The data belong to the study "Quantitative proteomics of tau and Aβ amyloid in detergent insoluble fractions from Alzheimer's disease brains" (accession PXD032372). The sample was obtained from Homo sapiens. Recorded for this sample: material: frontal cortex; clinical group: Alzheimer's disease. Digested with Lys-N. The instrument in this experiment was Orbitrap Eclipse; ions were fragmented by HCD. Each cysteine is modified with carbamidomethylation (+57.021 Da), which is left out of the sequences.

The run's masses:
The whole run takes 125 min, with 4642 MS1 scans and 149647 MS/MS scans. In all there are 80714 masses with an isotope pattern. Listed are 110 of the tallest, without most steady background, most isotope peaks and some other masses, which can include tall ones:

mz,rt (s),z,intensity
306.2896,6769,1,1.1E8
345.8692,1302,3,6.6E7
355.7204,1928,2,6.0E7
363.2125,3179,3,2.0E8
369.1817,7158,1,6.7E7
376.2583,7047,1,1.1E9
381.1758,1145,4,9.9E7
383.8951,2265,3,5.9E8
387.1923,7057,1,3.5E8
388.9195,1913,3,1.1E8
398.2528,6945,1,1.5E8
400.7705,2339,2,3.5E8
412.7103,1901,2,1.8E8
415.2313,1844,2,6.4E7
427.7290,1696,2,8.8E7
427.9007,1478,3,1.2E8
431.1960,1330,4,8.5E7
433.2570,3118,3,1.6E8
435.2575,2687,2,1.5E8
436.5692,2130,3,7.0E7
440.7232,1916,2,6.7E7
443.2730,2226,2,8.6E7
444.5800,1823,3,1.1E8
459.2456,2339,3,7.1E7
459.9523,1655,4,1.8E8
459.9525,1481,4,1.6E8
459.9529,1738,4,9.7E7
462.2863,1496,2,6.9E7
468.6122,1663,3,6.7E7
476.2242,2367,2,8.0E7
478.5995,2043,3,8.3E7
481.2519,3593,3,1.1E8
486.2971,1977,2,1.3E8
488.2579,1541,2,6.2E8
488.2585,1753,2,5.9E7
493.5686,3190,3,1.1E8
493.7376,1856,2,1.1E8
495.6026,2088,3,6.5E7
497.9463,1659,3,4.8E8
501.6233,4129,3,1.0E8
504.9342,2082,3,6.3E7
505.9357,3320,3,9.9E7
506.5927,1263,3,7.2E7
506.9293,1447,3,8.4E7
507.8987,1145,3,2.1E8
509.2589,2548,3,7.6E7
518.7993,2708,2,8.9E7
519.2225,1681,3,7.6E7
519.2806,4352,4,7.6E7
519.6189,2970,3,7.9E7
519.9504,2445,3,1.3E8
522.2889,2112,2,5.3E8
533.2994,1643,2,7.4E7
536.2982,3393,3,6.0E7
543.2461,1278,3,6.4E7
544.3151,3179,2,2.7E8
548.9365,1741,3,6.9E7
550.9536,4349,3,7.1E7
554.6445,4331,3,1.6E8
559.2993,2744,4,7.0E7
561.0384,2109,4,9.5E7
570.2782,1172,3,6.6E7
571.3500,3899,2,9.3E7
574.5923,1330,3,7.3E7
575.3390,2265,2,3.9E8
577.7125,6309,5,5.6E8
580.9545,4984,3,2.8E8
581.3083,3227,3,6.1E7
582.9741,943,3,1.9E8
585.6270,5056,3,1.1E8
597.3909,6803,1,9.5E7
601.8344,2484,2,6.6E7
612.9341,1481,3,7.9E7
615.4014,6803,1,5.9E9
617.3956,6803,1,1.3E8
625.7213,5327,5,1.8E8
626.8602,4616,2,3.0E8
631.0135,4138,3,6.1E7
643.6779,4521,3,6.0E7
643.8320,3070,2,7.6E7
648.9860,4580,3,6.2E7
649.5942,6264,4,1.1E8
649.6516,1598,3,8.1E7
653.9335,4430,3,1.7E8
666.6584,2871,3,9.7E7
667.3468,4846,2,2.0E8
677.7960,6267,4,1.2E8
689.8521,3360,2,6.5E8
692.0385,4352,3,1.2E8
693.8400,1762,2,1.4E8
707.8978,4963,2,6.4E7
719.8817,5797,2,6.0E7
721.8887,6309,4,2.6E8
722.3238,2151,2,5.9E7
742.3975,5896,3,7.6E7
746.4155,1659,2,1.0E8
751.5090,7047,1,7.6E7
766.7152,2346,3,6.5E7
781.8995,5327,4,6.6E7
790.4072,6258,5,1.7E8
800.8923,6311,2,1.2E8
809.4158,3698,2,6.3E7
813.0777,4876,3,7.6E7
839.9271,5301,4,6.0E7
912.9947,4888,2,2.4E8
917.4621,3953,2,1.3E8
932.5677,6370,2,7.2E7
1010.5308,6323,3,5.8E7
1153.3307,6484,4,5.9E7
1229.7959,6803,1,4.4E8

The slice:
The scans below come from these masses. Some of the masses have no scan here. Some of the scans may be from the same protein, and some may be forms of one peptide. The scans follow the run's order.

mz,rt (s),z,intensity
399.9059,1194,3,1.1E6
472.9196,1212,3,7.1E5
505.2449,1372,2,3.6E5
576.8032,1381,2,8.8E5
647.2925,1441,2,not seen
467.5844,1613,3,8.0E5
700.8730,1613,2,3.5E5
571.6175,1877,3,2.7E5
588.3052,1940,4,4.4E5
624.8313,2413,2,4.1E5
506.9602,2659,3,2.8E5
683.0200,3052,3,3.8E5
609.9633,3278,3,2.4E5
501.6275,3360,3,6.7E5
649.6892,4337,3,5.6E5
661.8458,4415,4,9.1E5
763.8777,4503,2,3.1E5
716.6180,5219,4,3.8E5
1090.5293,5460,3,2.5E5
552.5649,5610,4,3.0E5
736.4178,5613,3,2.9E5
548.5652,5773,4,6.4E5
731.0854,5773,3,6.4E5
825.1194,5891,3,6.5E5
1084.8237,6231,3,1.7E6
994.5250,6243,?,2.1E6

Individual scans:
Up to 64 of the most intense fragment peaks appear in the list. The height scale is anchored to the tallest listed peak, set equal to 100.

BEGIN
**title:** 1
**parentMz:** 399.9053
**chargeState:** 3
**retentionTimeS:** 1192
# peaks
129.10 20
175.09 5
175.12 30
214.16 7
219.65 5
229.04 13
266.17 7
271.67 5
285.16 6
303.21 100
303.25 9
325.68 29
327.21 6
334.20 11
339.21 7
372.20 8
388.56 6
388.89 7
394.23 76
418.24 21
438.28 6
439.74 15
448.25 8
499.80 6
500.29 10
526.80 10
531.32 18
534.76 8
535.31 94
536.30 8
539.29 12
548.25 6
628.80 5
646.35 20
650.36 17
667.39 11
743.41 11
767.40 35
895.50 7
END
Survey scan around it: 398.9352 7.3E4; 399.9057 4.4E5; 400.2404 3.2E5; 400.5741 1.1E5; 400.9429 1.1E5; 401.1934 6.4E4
Ions assigned: 175.12 -> y1; 303.21 -> y2; 418.24 -> y3; 531.32 -> y4; 266.17 -> y4^2; 646.35 -> y5; 743.41 -> y6; 372.20 -> y6^2; 535.31 -> y9^2; 667.39 -> b6; 334.20 -> b6^2; 895.50 -> b8; 448.25 -> b8^2; 526.80 -> y9-17^2; 339.21 -> b3-17; 438.28 -> b4-17; 219.65 -> b4-17^2; 650.36 -> b6-17; 325.68 -> b6-17^2; 439.74 -> b8-17^2; 394.23 -> prec-17^3; 327.21 -> internal ARV
Sequence: KARVPDLDKR
Assignment confidence: 0.99

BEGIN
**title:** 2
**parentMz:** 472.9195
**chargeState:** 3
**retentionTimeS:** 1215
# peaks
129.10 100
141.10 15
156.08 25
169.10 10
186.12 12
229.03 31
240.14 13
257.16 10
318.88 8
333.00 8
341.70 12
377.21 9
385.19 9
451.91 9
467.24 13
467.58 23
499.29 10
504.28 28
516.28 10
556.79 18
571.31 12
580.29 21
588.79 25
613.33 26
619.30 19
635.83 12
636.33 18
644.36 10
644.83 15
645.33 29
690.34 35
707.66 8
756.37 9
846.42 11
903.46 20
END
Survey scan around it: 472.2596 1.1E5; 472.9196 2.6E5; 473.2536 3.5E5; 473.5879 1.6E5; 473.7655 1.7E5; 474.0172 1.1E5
Ions assigned: 504.28 -> y4; 619.30 -> y5; 690.34 -> y6; 846.42 -> y8; 903.46 -> y9; 516.28 -> y10^2; 644.83 -> y13^2; 571.31 -> b6; 635.83 -> y13-18^2; 636.33 -> y13-17^2; 240.14 -> b2-18; 467.24 -> prec-17^3; 257.16 -> internal AGK
Sequence: KEAGKGGVADSREL
Assignment confidence: 0.99

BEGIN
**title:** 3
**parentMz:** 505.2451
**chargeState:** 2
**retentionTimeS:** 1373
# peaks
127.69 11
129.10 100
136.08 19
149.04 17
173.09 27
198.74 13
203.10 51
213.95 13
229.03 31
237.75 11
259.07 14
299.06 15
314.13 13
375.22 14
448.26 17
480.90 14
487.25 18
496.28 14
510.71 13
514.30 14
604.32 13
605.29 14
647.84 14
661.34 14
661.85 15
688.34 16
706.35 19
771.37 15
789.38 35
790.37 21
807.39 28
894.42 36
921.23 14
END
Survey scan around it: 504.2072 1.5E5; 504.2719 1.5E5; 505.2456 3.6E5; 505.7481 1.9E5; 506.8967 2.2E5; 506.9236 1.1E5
Ions assigned: 203.10 -> y2; 605.29 -> b5; 706.35 -> b6; 807.39 -> b7; 894.42 -> b8; 688.34 -> b6-18; 789.38 -> b7-18; 790.37 -> b7-17; 136.08 -> Y immonium
Sequence: KPSEYTTSP
Assignment confidence: 0.90

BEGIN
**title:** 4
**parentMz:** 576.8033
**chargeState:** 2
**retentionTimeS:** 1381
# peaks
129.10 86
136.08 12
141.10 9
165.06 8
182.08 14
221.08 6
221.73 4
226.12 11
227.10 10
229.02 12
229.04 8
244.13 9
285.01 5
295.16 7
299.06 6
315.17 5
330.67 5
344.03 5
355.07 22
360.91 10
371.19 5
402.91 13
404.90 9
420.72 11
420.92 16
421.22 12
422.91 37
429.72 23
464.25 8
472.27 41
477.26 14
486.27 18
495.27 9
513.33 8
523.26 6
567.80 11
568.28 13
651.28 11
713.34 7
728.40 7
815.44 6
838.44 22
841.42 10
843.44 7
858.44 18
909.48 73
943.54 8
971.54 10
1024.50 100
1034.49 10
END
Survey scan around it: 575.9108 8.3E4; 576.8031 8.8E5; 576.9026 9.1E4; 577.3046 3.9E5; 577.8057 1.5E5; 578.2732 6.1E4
Ions assigned: 182.08 -> y1; 295.16 -> y2; 838.44 -> y7; 909.48 -> y8; 1024.50 -> y9; 244.13 -> b2; 315.17 -> b3; 858.44 -> b8; 429.72 -> b8^2; 486.27 -> b9^2; 226.12 -> b2-18; 227.10 -> b2-17; 841.42 -> b8-17; 420.72 -> b8-18^2; 421.22 -> b8-17^2; 477.26 -> b9-18^2; 567.80 -> prec-18^2; 568.28 -> prec-17^2; 136.08 -> Y immonium
Sequence: KDAGQRTTIY
Assignment confidence: 0.99

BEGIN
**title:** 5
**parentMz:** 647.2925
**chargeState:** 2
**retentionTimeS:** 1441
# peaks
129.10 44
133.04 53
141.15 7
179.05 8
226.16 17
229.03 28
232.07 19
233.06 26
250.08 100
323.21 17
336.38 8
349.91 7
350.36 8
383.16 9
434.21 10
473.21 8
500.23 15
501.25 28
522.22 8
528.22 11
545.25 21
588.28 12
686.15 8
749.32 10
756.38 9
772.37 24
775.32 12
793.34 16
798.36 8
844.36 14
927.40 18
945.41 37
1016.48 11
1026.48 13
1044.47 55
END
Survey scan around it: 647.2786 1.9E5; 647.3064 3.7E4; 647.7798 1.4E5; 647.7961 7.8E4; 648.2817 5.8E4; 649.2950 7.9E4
Ions assigned: 179.05 -> y1; 501.25 -> y4; 588.28 -> y5; 772.37 -> y7; 522.22 -> b4; 793.34 -> b7; 775.32 -> b7-18; 133.04 -> C(cam) immonium
Sequence: KDDYPSSPPKC
Assignment confidence: 0.90

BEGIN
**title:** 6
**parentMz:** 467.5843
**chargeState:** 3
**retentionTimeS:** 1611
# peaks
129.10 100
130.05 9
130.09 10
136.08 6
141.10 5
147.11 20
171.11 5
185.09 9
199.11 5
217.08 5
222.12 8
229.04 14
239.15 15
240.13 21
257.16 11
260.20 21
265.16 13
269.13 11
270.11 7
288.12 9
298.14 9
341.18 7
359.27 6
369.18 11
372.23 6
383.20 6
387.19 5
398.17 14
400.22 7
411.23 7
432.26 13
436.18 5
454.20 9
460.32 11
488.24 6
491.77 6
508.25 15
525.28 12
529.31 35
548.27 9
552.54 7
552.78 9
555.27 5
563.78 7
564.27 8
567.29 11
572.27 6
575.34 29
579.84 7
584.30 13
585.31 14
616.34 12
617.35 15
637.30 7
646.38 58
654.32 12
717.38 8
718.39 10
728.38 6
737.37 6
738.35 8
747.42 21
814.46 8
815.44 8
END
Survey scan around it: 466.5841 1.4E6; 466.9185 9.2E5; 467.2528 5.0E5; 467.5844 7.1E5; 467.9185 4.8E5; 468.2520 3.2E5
Ions assigned: 147.11 -> y1; 260.20 -> y2; 359.27 -> y3; 460.32 -> y4; 575.34 -> y5; 646.38 -> y6; 747.42 -> y7; 257.16 -> b2; 411.23 -> b4; 525.28 -> b5; 654.32 -> b6; 129.10 -> y1-18; 130.09 -> y1-17; 563.78 -> y11-18^2; 564.27 -> y11-17^2; 239.15 -> b2-18; 240.13 -> b2-17; 508.25 -> b5-17; 637.30 -> b6-17; 737.37 -> b7-18; 738.35 -> b7-17; 369.18 -> b7-18^2; 270.11 -> internal TAD-18; 288.12 -> internal TAD; 387.19 -> internal ADTV; 398.17 -> internal PGNE
Sequence: KQPGNETADTVLK
Assignment confidence: 0.99
Looks chimeric with: KSPSPSPTSPGSLR/3 at m/z 466.58, with 400.22 -> b4; 432.26 -> y4; 529.31 -> y5; 616.34 -> y6

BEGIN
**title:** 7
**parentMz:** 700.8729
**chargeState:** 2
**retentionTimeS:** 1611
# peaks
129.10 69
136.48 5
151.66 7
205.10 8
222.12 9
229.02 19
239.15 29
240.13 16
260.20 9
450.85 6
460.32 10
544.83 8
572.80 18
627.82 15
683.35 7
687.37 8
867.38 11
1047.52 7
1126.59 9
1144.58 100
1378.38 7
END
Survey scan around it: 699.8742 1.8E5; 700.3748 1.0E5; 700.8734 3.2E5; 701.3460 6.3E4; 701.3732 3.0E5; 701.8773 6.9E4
Ions assigned: 260.20 -> y2; 460.32 -> y4; 1047.52 -> y10; 1144.58 -> y11; 572.80 -> y11^2; 627.82 -> b12^2; 129.10 -> y1-18; 1126.59 -> y11-18; 239.15 -> b2-18; 240.13 -> b2-17
Sequence: KQPGNETADTVLK
Assignment confidence: 0.90

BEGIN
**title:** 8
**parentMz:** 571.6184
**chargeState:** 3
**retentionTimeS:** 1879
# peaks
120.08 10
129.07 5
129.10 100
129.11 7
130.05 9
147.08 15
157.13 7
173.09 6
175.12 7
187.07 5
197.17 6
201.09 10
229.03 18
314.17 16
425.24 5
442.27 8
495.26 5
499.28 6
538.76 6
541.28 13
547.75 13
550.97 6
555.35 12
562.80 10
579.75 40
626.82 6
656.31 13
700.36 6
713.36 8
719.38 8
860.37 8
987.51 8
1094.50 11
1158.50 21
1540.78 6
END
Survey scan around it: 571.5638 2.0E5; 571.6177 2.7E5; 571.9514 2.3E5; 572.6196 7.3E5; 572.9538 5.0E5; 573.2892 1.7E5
Ions assigned: 175.12 -> y1; 541.28 -> y4; 656.31 -> y5; 860.37 -> y7; 1158.50 -> y10; 579.75 -> y10^2; 442.27 -> b4; 555.35 -> b5; 1094.50 -> y10-64; 547.75 -> y10-64^2; 425.24 -> b4-17; 314.17 -> internal LEA; 129.11 -> R immonium
Sequence: KLEAIPNSGM[Oxidation]DHTQR
Assignment confidence: 0.90

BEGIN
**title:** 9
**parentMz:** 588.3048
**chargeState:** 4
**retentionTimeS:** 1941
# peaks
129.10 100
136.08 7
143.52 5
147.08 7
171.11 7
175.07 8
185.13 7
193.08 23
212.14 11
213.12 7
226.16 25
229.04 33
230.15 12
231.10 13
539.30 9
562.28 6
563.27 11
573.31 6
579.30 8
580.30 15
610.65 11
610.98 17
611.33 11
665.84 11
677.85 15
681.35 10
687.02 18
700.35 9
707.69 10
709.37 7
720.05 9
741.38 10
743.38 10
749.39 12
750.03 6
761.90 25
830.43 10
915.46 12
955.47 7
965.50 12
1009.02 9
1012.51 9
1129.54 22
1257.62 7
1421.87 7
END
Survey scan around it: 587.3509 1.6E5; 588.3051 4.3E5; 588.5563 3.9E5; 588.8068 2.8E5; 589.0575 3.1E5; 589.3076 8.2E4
Ions assigned: 193.08 -> y2; 830.43 -> y8; 1129.54 -> y11; 677.85 -> y13^2; 761.90 -> y15^2; 1012.51 -> y20^2; 707.69 -> y21^3; 230.15 -> b2; 741.38 -> b7; 611.33 -> b12^2; 687.02 -> b20^3; 720.05 -> b21^3; 175.07 -> y2-18; 212.14 -> b2-18; 213.12 -> b2-17
Sequence: KTPDGNKSPAPKPSDLRPGDVSS
Assignment confidence: 0.90

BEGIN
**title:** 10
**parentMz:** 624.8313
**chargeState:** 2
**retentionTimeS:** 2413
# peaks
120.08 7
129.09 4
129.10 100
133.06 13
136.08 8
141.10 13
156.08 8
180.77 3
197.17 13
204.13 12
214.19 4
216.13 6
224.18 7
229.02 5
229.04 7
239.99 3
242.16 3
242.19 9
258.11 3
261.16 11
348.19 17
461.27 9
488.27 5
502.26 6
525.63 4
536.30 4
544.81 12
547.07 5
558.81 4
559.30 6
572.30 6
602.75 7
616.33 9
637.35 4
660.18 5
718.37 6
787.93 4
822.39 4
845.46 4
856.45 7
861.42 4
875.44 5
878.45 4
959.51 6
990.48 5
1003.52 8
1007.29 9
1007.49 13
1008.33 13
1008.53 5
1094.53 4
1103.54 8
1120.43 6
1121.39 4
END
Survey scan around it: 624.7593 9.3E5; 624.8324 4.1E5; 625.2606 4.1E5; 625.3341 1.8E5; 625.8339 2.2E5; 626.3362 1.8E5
Ions assigned: 133.06 -> y1; 878.45 -> y7; 1007.49 -> y8; 242.19 -> b2; 856.45 -> b7; 1003.52 -> b8; 502.26 -> b8^2; 558.81 -> b9^2; 861.42 -> y7-17; 1103.54 -> y9-17; 224.18 -> b2-18; 214.19 -> a2; 616.33 -> prec-17^2; 120.08 -> F immonium
Sequence: KIEERAEFLN
Assignment confidence: 0.99

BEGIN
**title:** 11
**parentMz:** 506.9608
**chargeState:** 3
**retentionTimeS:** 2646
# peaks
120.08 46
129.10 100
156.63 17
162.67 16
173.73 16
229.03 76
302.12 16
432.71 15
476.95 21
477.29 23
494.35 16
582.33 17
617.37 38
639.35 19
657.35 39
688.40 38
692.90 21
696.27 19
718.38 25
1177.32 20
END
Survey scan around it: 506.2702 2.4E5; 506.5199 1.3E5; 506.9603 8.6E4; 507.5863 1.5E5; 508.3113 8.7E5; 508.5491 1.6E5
Ions assigned: 617.37 -> y5; 688.40 -> y6; 639.35 -> y11^2; 718.38 -> b6; 129.10 -> y1-18
Sequence: KLTM[Oxidation]LDIASNRIK
Assignment confidence: 0.90

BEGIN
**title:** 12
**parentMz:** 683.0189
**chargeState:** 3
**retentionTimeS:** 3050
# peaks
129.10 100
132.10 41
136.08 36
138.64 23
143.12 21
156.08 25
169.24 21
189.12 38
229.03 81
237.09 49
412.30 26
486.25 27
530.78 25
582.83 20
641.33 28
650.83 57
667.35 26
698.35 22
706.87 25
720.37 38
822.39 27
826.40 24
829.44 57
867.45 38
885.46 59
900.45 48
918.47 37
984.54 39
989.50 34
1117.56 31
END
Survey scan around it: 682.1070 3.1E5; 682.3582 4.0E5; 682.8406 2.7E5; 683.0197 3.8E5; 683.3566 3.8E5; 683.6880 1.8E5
Ions assigned: 132.10 -> y1; 189.12 -> y2; 829.44 -> y8; 720.37 -> b7; 918.47 -> b9; 989.50 -> b10; 530.78 -> b11^2; 1117.56 -> b12; 900.45 -> b9-18; 486.25 -> b10-18^2; 885.46 -> b18-18^2; 641.33 -> internal PNKETA
Sequence: KGNVFSSPTAAGTPNKETAGL
Assignment confidence: 0.90

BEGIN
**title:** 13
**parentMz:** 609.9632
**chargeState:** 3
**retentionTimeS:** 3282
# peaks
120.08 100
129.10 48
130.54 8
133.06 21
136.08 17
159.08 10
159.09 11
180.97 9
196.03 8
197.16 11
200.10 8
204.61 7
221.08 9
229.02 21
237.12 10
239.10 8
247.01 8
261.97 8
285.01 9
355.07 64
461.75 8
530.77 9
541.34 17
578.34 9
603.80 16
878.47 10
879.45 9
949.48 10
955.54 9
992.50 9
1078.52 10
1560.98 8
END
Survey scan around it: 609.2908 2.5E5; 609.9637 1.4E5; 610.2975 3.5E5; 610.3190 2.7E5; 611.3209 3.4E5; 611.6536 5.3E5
Ions assigned: 237.12 -> y2; 578.34 -> b6; 878.47 -> b8; 949.48 -> b9; 603.80 -> b11^2; 530.77 -> b10-17^2; 120.08 -> F immonium; 159.09 -> W immonium
Sequence: KAHAAVWNAQEAQADFA
Assignment confidence: 0.90

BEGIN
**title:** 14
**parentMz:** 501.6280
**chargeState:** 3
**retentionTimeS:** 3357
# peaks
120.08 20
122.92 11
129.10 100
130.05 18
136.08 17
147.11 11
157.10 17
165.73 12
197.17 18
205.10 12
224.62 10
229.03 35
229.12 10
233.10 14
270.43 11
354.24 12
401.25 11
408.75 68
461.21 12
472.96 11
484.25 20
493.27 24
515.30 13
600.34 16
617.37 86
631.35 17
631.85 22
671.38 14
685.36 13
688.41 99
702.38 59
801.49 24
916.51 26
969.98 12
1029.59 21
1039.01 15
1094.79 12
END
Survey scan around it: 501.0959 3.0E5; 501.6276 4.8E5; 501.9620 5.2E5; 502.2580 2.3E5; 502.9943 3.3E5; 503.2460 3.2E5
Relative to scan 11, the neutral mass is about 16.00 Da lighter. The peaks in common include that scan's y5 and y6. Shifted by that mass, divided by the ion's charge: that scan's b6 to 702.38, y11^2 to 631.35.
Ions assigned: 147.11 -> y1; 617.37 -> y5; 688.41 -> y6; 801.49 -> y7; 401.25 -> y7^2; 916.51 -> y8; 1029.59 -> y9; 515.30 -> y9^2; 631.35 -> y11^2; 702.38 -> b6; 129.10 -> y1-18; 600.34 -> y5-17; 671.38 -> y6-17; 685.36 -> b6-17; 229.12 -> internal LD; 461.21 -> internal TMLD; 631.85 -> y11^2 M+1
Sequence: KLTMLDIASNRIK
Assignment confidence: 0.99

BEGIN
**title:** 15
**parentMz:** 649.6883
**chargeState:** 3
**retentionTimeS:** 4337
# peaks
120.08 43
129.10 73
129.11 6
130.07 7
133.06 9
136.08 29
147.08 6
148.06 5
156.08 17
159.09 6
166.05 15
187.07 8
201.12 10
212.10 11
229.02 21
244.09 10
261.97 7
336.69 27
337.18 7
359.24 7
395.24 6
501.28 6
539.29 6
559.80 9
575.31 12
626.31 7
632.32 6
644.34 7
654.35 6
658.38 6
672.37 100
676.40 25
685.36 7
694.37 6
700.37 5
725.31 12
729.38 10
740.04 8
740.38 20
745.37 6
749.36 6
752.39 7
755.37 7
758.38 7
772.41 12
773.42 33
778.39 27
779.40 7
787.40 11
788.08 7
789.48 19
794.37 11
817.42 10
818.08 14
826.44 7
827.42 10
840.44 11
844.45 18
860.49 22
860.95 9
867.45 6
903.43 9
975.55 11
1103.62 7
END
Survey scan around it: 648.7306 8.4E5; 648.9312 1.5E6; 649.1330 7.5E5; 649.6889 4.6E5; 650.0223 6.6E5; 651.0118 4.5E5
Ions assigned: no ion series assigned
Sequence: no confident match

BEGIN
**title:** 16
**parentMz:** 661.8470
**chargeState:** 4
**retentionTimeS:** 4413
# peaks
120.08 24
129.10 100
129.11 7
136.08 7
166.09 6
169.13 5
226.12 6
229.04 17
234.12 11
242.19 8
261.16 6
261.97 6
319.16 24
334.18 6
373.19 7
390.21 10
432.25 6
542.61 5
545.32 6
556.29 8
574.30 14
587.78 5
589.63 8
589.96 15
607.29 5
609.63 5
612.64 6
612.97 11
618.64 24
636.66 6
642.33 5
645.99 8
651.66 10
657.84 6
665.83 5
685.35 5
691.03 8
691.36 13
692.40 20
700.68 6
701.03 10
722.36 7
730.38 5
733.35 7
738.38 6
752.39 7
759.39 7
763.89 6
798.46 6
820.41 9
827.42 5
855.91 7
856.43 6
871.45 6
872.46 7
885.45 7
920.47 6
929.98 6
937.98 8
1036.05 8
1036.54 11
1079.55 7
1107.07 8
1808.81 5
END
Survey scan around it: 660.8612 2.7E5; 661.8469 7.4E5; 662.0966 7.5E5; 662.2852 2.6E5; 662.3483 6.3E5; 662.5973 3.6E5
Ions assigned: 319.16 -> y3; 432.25 -> y4; 545.32 -> y5; 692.40 -> y6; 657.84 -> y12^2; 937.98 -> y17^2; 1036.05 -> y19^2; 691.03 -> y19^3; 1079.55 -> y20^2; 752.39 -> y21^3; 390.21 -> b3; 574.30 -> b5; 885.45 -> b8; 589.63 -> b16^3; 618.64 -> b17^3; 651.66 -> b18^3; 700.68 -> b19^3; 1107.07 -> b20^2; 738.38 -> b20^3; 871.45 -> y16-18^2; 226.12 -> b2-17; 373.19 -> b3-17; 556.29 -> b5-18; 334.18 -> internal SVF; 120.08 -> F immonium; 129.11 -> R immonium; 589.96 -> b16^3 M+1; 691.36 -> y19^3 M+1
Sequence: KNFPSPVDAAFRQGHNSVFLIKGD
Assignment confidence: 0.99

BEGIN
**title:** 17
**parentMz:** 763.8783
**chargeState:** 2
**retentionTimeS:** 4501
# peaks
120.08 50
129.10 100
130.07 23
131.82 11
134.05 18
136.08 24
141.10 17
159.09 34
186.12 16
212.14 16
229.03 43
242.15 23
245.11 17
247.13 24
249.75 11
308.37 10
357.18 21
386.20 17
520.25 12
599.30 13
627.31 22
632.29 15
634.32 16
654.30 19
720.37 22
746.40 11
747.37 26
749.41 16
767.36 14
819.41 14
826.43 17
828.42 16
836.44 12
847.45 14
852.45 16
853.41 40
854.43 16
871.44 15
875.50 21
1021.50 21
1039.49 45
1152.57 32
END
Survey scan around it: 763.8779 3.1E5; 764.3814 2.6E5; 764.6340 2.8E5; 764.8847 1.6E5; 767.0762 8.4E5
Ions assigned: 134.05 -> y1; 247.13 -> y2; 386.20 -> b3; 627.31 -> b6; 853.41 -> b8; 1039.49 -> b9; 520.25 -> b9^2; 1152.57 -> b10; 357.18 -> y3-18; 159.09 -> W immonium
Sequence: KEQPGSPEWIQLD
Assignment confidence: 0.99

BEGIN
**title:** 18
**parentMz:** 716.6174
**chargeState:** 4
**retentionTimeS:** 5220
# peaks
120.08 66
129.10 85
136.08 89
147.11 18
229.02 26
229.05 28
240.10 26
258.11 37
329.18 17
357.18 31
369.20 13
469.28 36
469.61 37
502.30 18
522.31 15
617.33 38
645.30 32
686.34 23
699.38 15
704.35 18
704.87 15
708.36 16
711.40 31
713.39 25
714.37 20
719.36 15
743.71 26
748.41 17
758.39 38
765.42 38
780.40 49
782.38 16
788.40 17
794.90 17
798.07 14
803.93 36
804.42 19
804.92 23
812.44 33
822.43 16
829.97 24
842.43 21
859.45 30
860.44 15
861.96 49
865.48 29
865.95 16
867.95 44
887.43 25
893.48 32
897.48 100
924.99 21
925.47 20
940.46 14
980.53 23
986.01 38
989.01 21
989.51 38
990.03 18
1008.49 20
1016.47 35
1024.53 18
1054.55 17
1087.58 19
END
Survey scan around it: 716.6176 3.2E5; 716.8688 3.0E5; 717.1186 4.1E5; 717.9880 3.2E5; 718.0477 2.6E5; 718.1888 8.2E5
Ions assigned: 147.11 -> y1; 502.30 -> y4; 617.33 -> y5; 780.40 -> y6; 893.48 -> y7; 1008.49 -> y8; 803.93 -> y13^2; 867.95 -> y14^2; 989.01 -> y16^2; 645.30 -> b5; 758.39 -> b6; 887.43 -> b7; 1016.47 -> b8; 986.01 -> b16^2; 129.10 -> y1-18; 859.45 -> y14-17^2; 329.18 -> internal LQS; 357.18 -> internal IEN; 136.08 -> Y immonium; 989.51 -> y16^2 M+1
Sequence: KCIENLEELQSLRELDLYDNQIK
Assignment confidence: 0.99

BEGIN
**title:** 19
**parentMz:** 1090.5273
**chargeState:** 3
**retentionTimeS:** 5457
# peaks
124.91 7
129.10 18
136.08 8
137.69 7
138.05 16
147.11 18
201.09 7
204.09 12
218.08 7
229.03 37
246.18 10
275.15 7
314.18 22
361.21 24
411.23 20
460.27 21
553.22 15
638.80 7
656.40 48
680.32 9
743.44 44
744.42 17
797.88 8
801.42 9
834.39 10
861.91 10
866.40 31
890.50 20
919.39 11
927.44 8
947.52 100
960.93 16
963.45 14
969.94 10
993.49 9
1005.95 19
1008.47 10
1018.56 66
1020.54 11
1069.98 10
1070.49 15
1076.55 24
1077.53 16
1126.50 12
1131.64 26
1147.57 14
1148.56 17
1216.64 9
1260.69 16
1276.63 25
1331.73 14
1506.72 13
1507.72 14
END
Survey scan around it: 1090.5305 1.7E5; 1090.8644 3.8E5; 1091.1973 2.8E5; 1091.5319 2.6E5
Ions assigned: 147.11 -> y1; 246.18 -> y2; 361.21 -> y3; 460.27 -> y4; 656.40 -> y6; 743.44 -> y7; 890.50 -> y8; 947.52 -> y9; 1018.56 -> y10; 1131.64 -> y11; 1260.69 -> y12; 1331.73 -> y13; 314.18 -> b3; 866.40 -> b9; 963.45 -> b10; 1076.55 -> b11; 1147.57 -> b12; 1276.63 -> b13; 638.80 -> b13^2; 1506.72 -> b15; 861.91 -> b17^2; 969.94 -> b19^2; 1069.98 -> b21^2; 1126.50 -> b22^2; 129.10 -> y1-18; 680.32 -> b14-18^2; 960.93 -> b19-18^2; 201.09 -> internal AE; 411.23 -> internal EPLA; 553.22 -> internal PPGGDE; 1070.49 -> b21^2 M+1; 1507.72 -> b15 M+1
Sequence: KNAPPGGDEPLAETESESEAELAGFSPVVDVK
Assignment confidence: 0.99

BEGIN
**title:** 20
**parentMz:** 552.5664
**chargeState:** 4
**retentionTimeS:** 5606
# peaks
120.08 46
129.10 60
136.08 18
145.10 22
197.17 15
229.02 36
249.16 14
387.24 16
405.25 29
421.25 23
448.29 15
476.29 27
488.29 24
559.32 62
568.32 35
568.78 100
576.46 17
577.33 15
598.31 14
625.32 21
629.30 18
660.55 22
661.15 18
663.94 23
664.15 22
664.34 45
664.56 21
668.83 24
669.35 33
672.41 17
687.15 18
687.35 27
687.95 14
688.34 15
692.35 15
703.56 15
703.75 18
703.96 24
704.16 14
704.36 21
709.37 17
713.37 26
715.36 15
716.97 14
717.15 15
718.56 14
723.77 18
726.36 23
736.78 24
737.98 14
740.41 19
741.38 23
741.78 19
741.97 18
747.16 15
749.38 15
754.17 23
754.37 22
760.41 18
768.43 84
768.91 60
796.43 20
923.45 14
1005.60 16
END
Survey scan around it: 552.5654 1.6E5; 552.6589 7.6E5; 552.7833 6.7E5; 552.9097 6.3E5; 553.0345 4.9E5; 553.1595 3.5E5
Ions assigned: 421.25 -> y3; 568.32 -> y4; 740.41 -> y6; 768.43 -> y13^2; 488.29 -> b4; 559.32 -> b5; 672.41 -> b6; 120.08 -> F immonium
Sequence: KVM[Oxidation]LALPSVRQIDATFVRF
Assignment confidence: 0.90

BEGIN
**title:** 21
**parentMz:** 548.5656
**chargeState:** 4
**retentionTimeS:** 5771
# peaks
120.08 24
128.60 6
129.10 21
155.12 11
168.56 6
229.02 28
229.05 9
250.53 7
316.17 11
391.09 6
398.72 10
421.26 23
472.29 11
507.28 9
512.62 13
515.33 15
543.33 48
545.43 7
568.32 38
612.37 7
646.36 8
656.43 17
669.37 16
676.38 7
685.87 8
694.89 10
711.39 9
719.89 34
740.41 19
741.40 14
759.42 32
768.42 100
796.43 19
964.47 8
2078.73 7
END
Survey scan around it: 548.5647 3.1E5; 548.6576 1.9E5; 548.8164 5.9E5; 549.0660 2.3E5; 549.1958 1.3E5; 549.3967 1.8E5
Against scan 20, the neutral mass is about 16.00 Da lighter. The peaks in common include scan 20's y3, y4, y6 and y13^2. Moved by the same mass: scan 20's b4 to 472.29, b5 to 543.33.
Ions assigned: 421.26 -> y3; 568.32 -> y4; 669.37 -> y5; 740.41 -> y6; 676.38 -> y11^2; 719.89 -> y12^2; 768.42 -> y13^2; 512.62 -> y13^3; 472.29 -> b4; 543.33 -> b5; 656.43 -> b6; 612.37 -> b11^2; 711.39 -> y12-17^2; 759.42 -> y13-18^2; 515.33 -> a5; 316.17 -> internal MLA; 120.08 -> F immonium
Sequence: KVMLALPSVRQIDATFVRF
Assignment confidence: 0.99

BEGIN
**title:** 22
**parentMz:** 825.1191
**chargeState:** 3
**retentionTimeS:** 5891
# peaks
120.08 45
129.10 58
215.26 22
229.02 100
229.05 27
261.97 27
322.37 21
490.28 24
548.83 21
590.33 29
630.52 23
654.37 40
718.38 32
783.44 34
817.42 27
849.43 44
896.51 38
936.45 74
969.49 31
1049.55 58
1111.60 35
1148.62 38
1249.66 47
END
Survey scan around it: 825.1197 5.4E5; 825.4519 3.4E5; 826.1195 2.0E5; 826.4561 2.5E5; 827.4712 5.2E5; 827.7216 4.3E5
Ions assigned: 590.33 -> y5; 718.38 -> y6; 849.43 -> y7; 936.45 -> y8; 1049.55 -> y9; 1148.62 -> y10; 1249.66 -> y11; 783.44 -> b7; 896.51 -> b8; 1111.60 -> b10; 490.28 -> b9-18^2; 654.37 -> b12-18^2
Sequence: KLQNLDALTNLTVLSMQSNRLT
Assignment confidence: 0.90

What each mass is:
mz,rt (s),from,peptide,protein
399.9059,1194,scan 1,KARVPDLDKR,GABARAPL1
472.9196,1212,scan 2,KEAGKGGVADSREL,SLC44A1
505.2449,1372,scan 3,KPSEYTTSP,SLC44A1
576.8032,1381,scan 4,KDAGQRTTIY,PA2G4
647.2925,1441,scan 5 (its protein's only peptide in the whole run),KDDYPSSPPKC,UBE2I (rests on one peptide)
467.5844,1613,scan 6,KQPGNETADTVLK,VBP1
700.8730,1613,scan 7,KQPGNETADTVLK,VBP1
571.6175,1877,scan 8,KLEAIPNSGM[Oxidation]DHTQR,SLC44A1
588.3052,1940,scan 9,KTPDGNKSPAPKPSDLRPGDVSS,CALD1
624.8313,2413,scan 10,KIEERAEFLN,CALD1
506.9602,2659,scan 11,KLTM[Oxidation]LDIASNRIK,PPP1R7
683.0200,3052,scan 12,KGNVFSSPTAAGTPNKETAGL,CALD1
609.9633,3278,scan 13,KAHAAVWNAQEAQADFA,AIP
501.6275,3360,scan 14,KLTMLDIASNRIK,PPP1R7
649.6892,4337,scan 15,no label,-
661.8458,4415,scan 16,KNFPSPVDAAFRQGHNSVFLIKGD,HPX
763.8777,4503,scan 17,KEQPGSPEWIQLD,AIP
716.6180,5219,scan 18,KCIENLEELQSLRELDLYDNQIK,PPP1R7
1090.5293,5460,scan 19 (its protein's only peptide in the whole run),KNAPPGGDEPLAETESESEAELAGFSPVVDVK,RETREG2 (rests on one peptide)
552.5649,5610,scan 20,KVM[Oxidation]LALPSVRQIDATFVRF,PPP1R7
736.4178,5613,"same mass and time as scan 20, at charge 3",KVM[Oxidation]LALPSVRQIDATFVRF,PPP1R7
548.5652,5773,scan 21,KVMLALPSVRQIDATFVRF,PPP1R7
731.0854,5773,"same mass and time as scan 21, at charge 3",KVMLALPSVRQIDATFVRF,PPP1R7
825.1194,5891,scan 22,KLQNLDALTNLTVLSMQSNRLT,PPP1R7
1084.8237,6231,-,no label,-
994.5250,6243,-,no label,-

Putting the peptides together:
- Scans 2, 3 and 8: 3 peptides of Choline transporter-like protein 1 (SLC44A1, Q8WWI5). These scans cover residues 75-89, 145-153 and 634-647 of its 657 residues.
- Scans 9, 10 and 12: 3 peptides of Caldesmon (CALD1, Q05682). These scans cover residues 645-654, 718-738 and 752-774 of its 793 residues.
- Scans 11, 14, 18, 20, 21 and 22: 4 peptides of Protein phosphatase 1 regulatory subunit 7 (PPP1R7, Q15435). These scans cover residues 111-133, 222-243, 275-287 and 342-360 of its 360 residues.
- Scans 13 and 17: 2 peptides of AH receptor-interacting protein (AIP, O00170). These scans cover residues 215-227 and 273-289 of its 330 residues.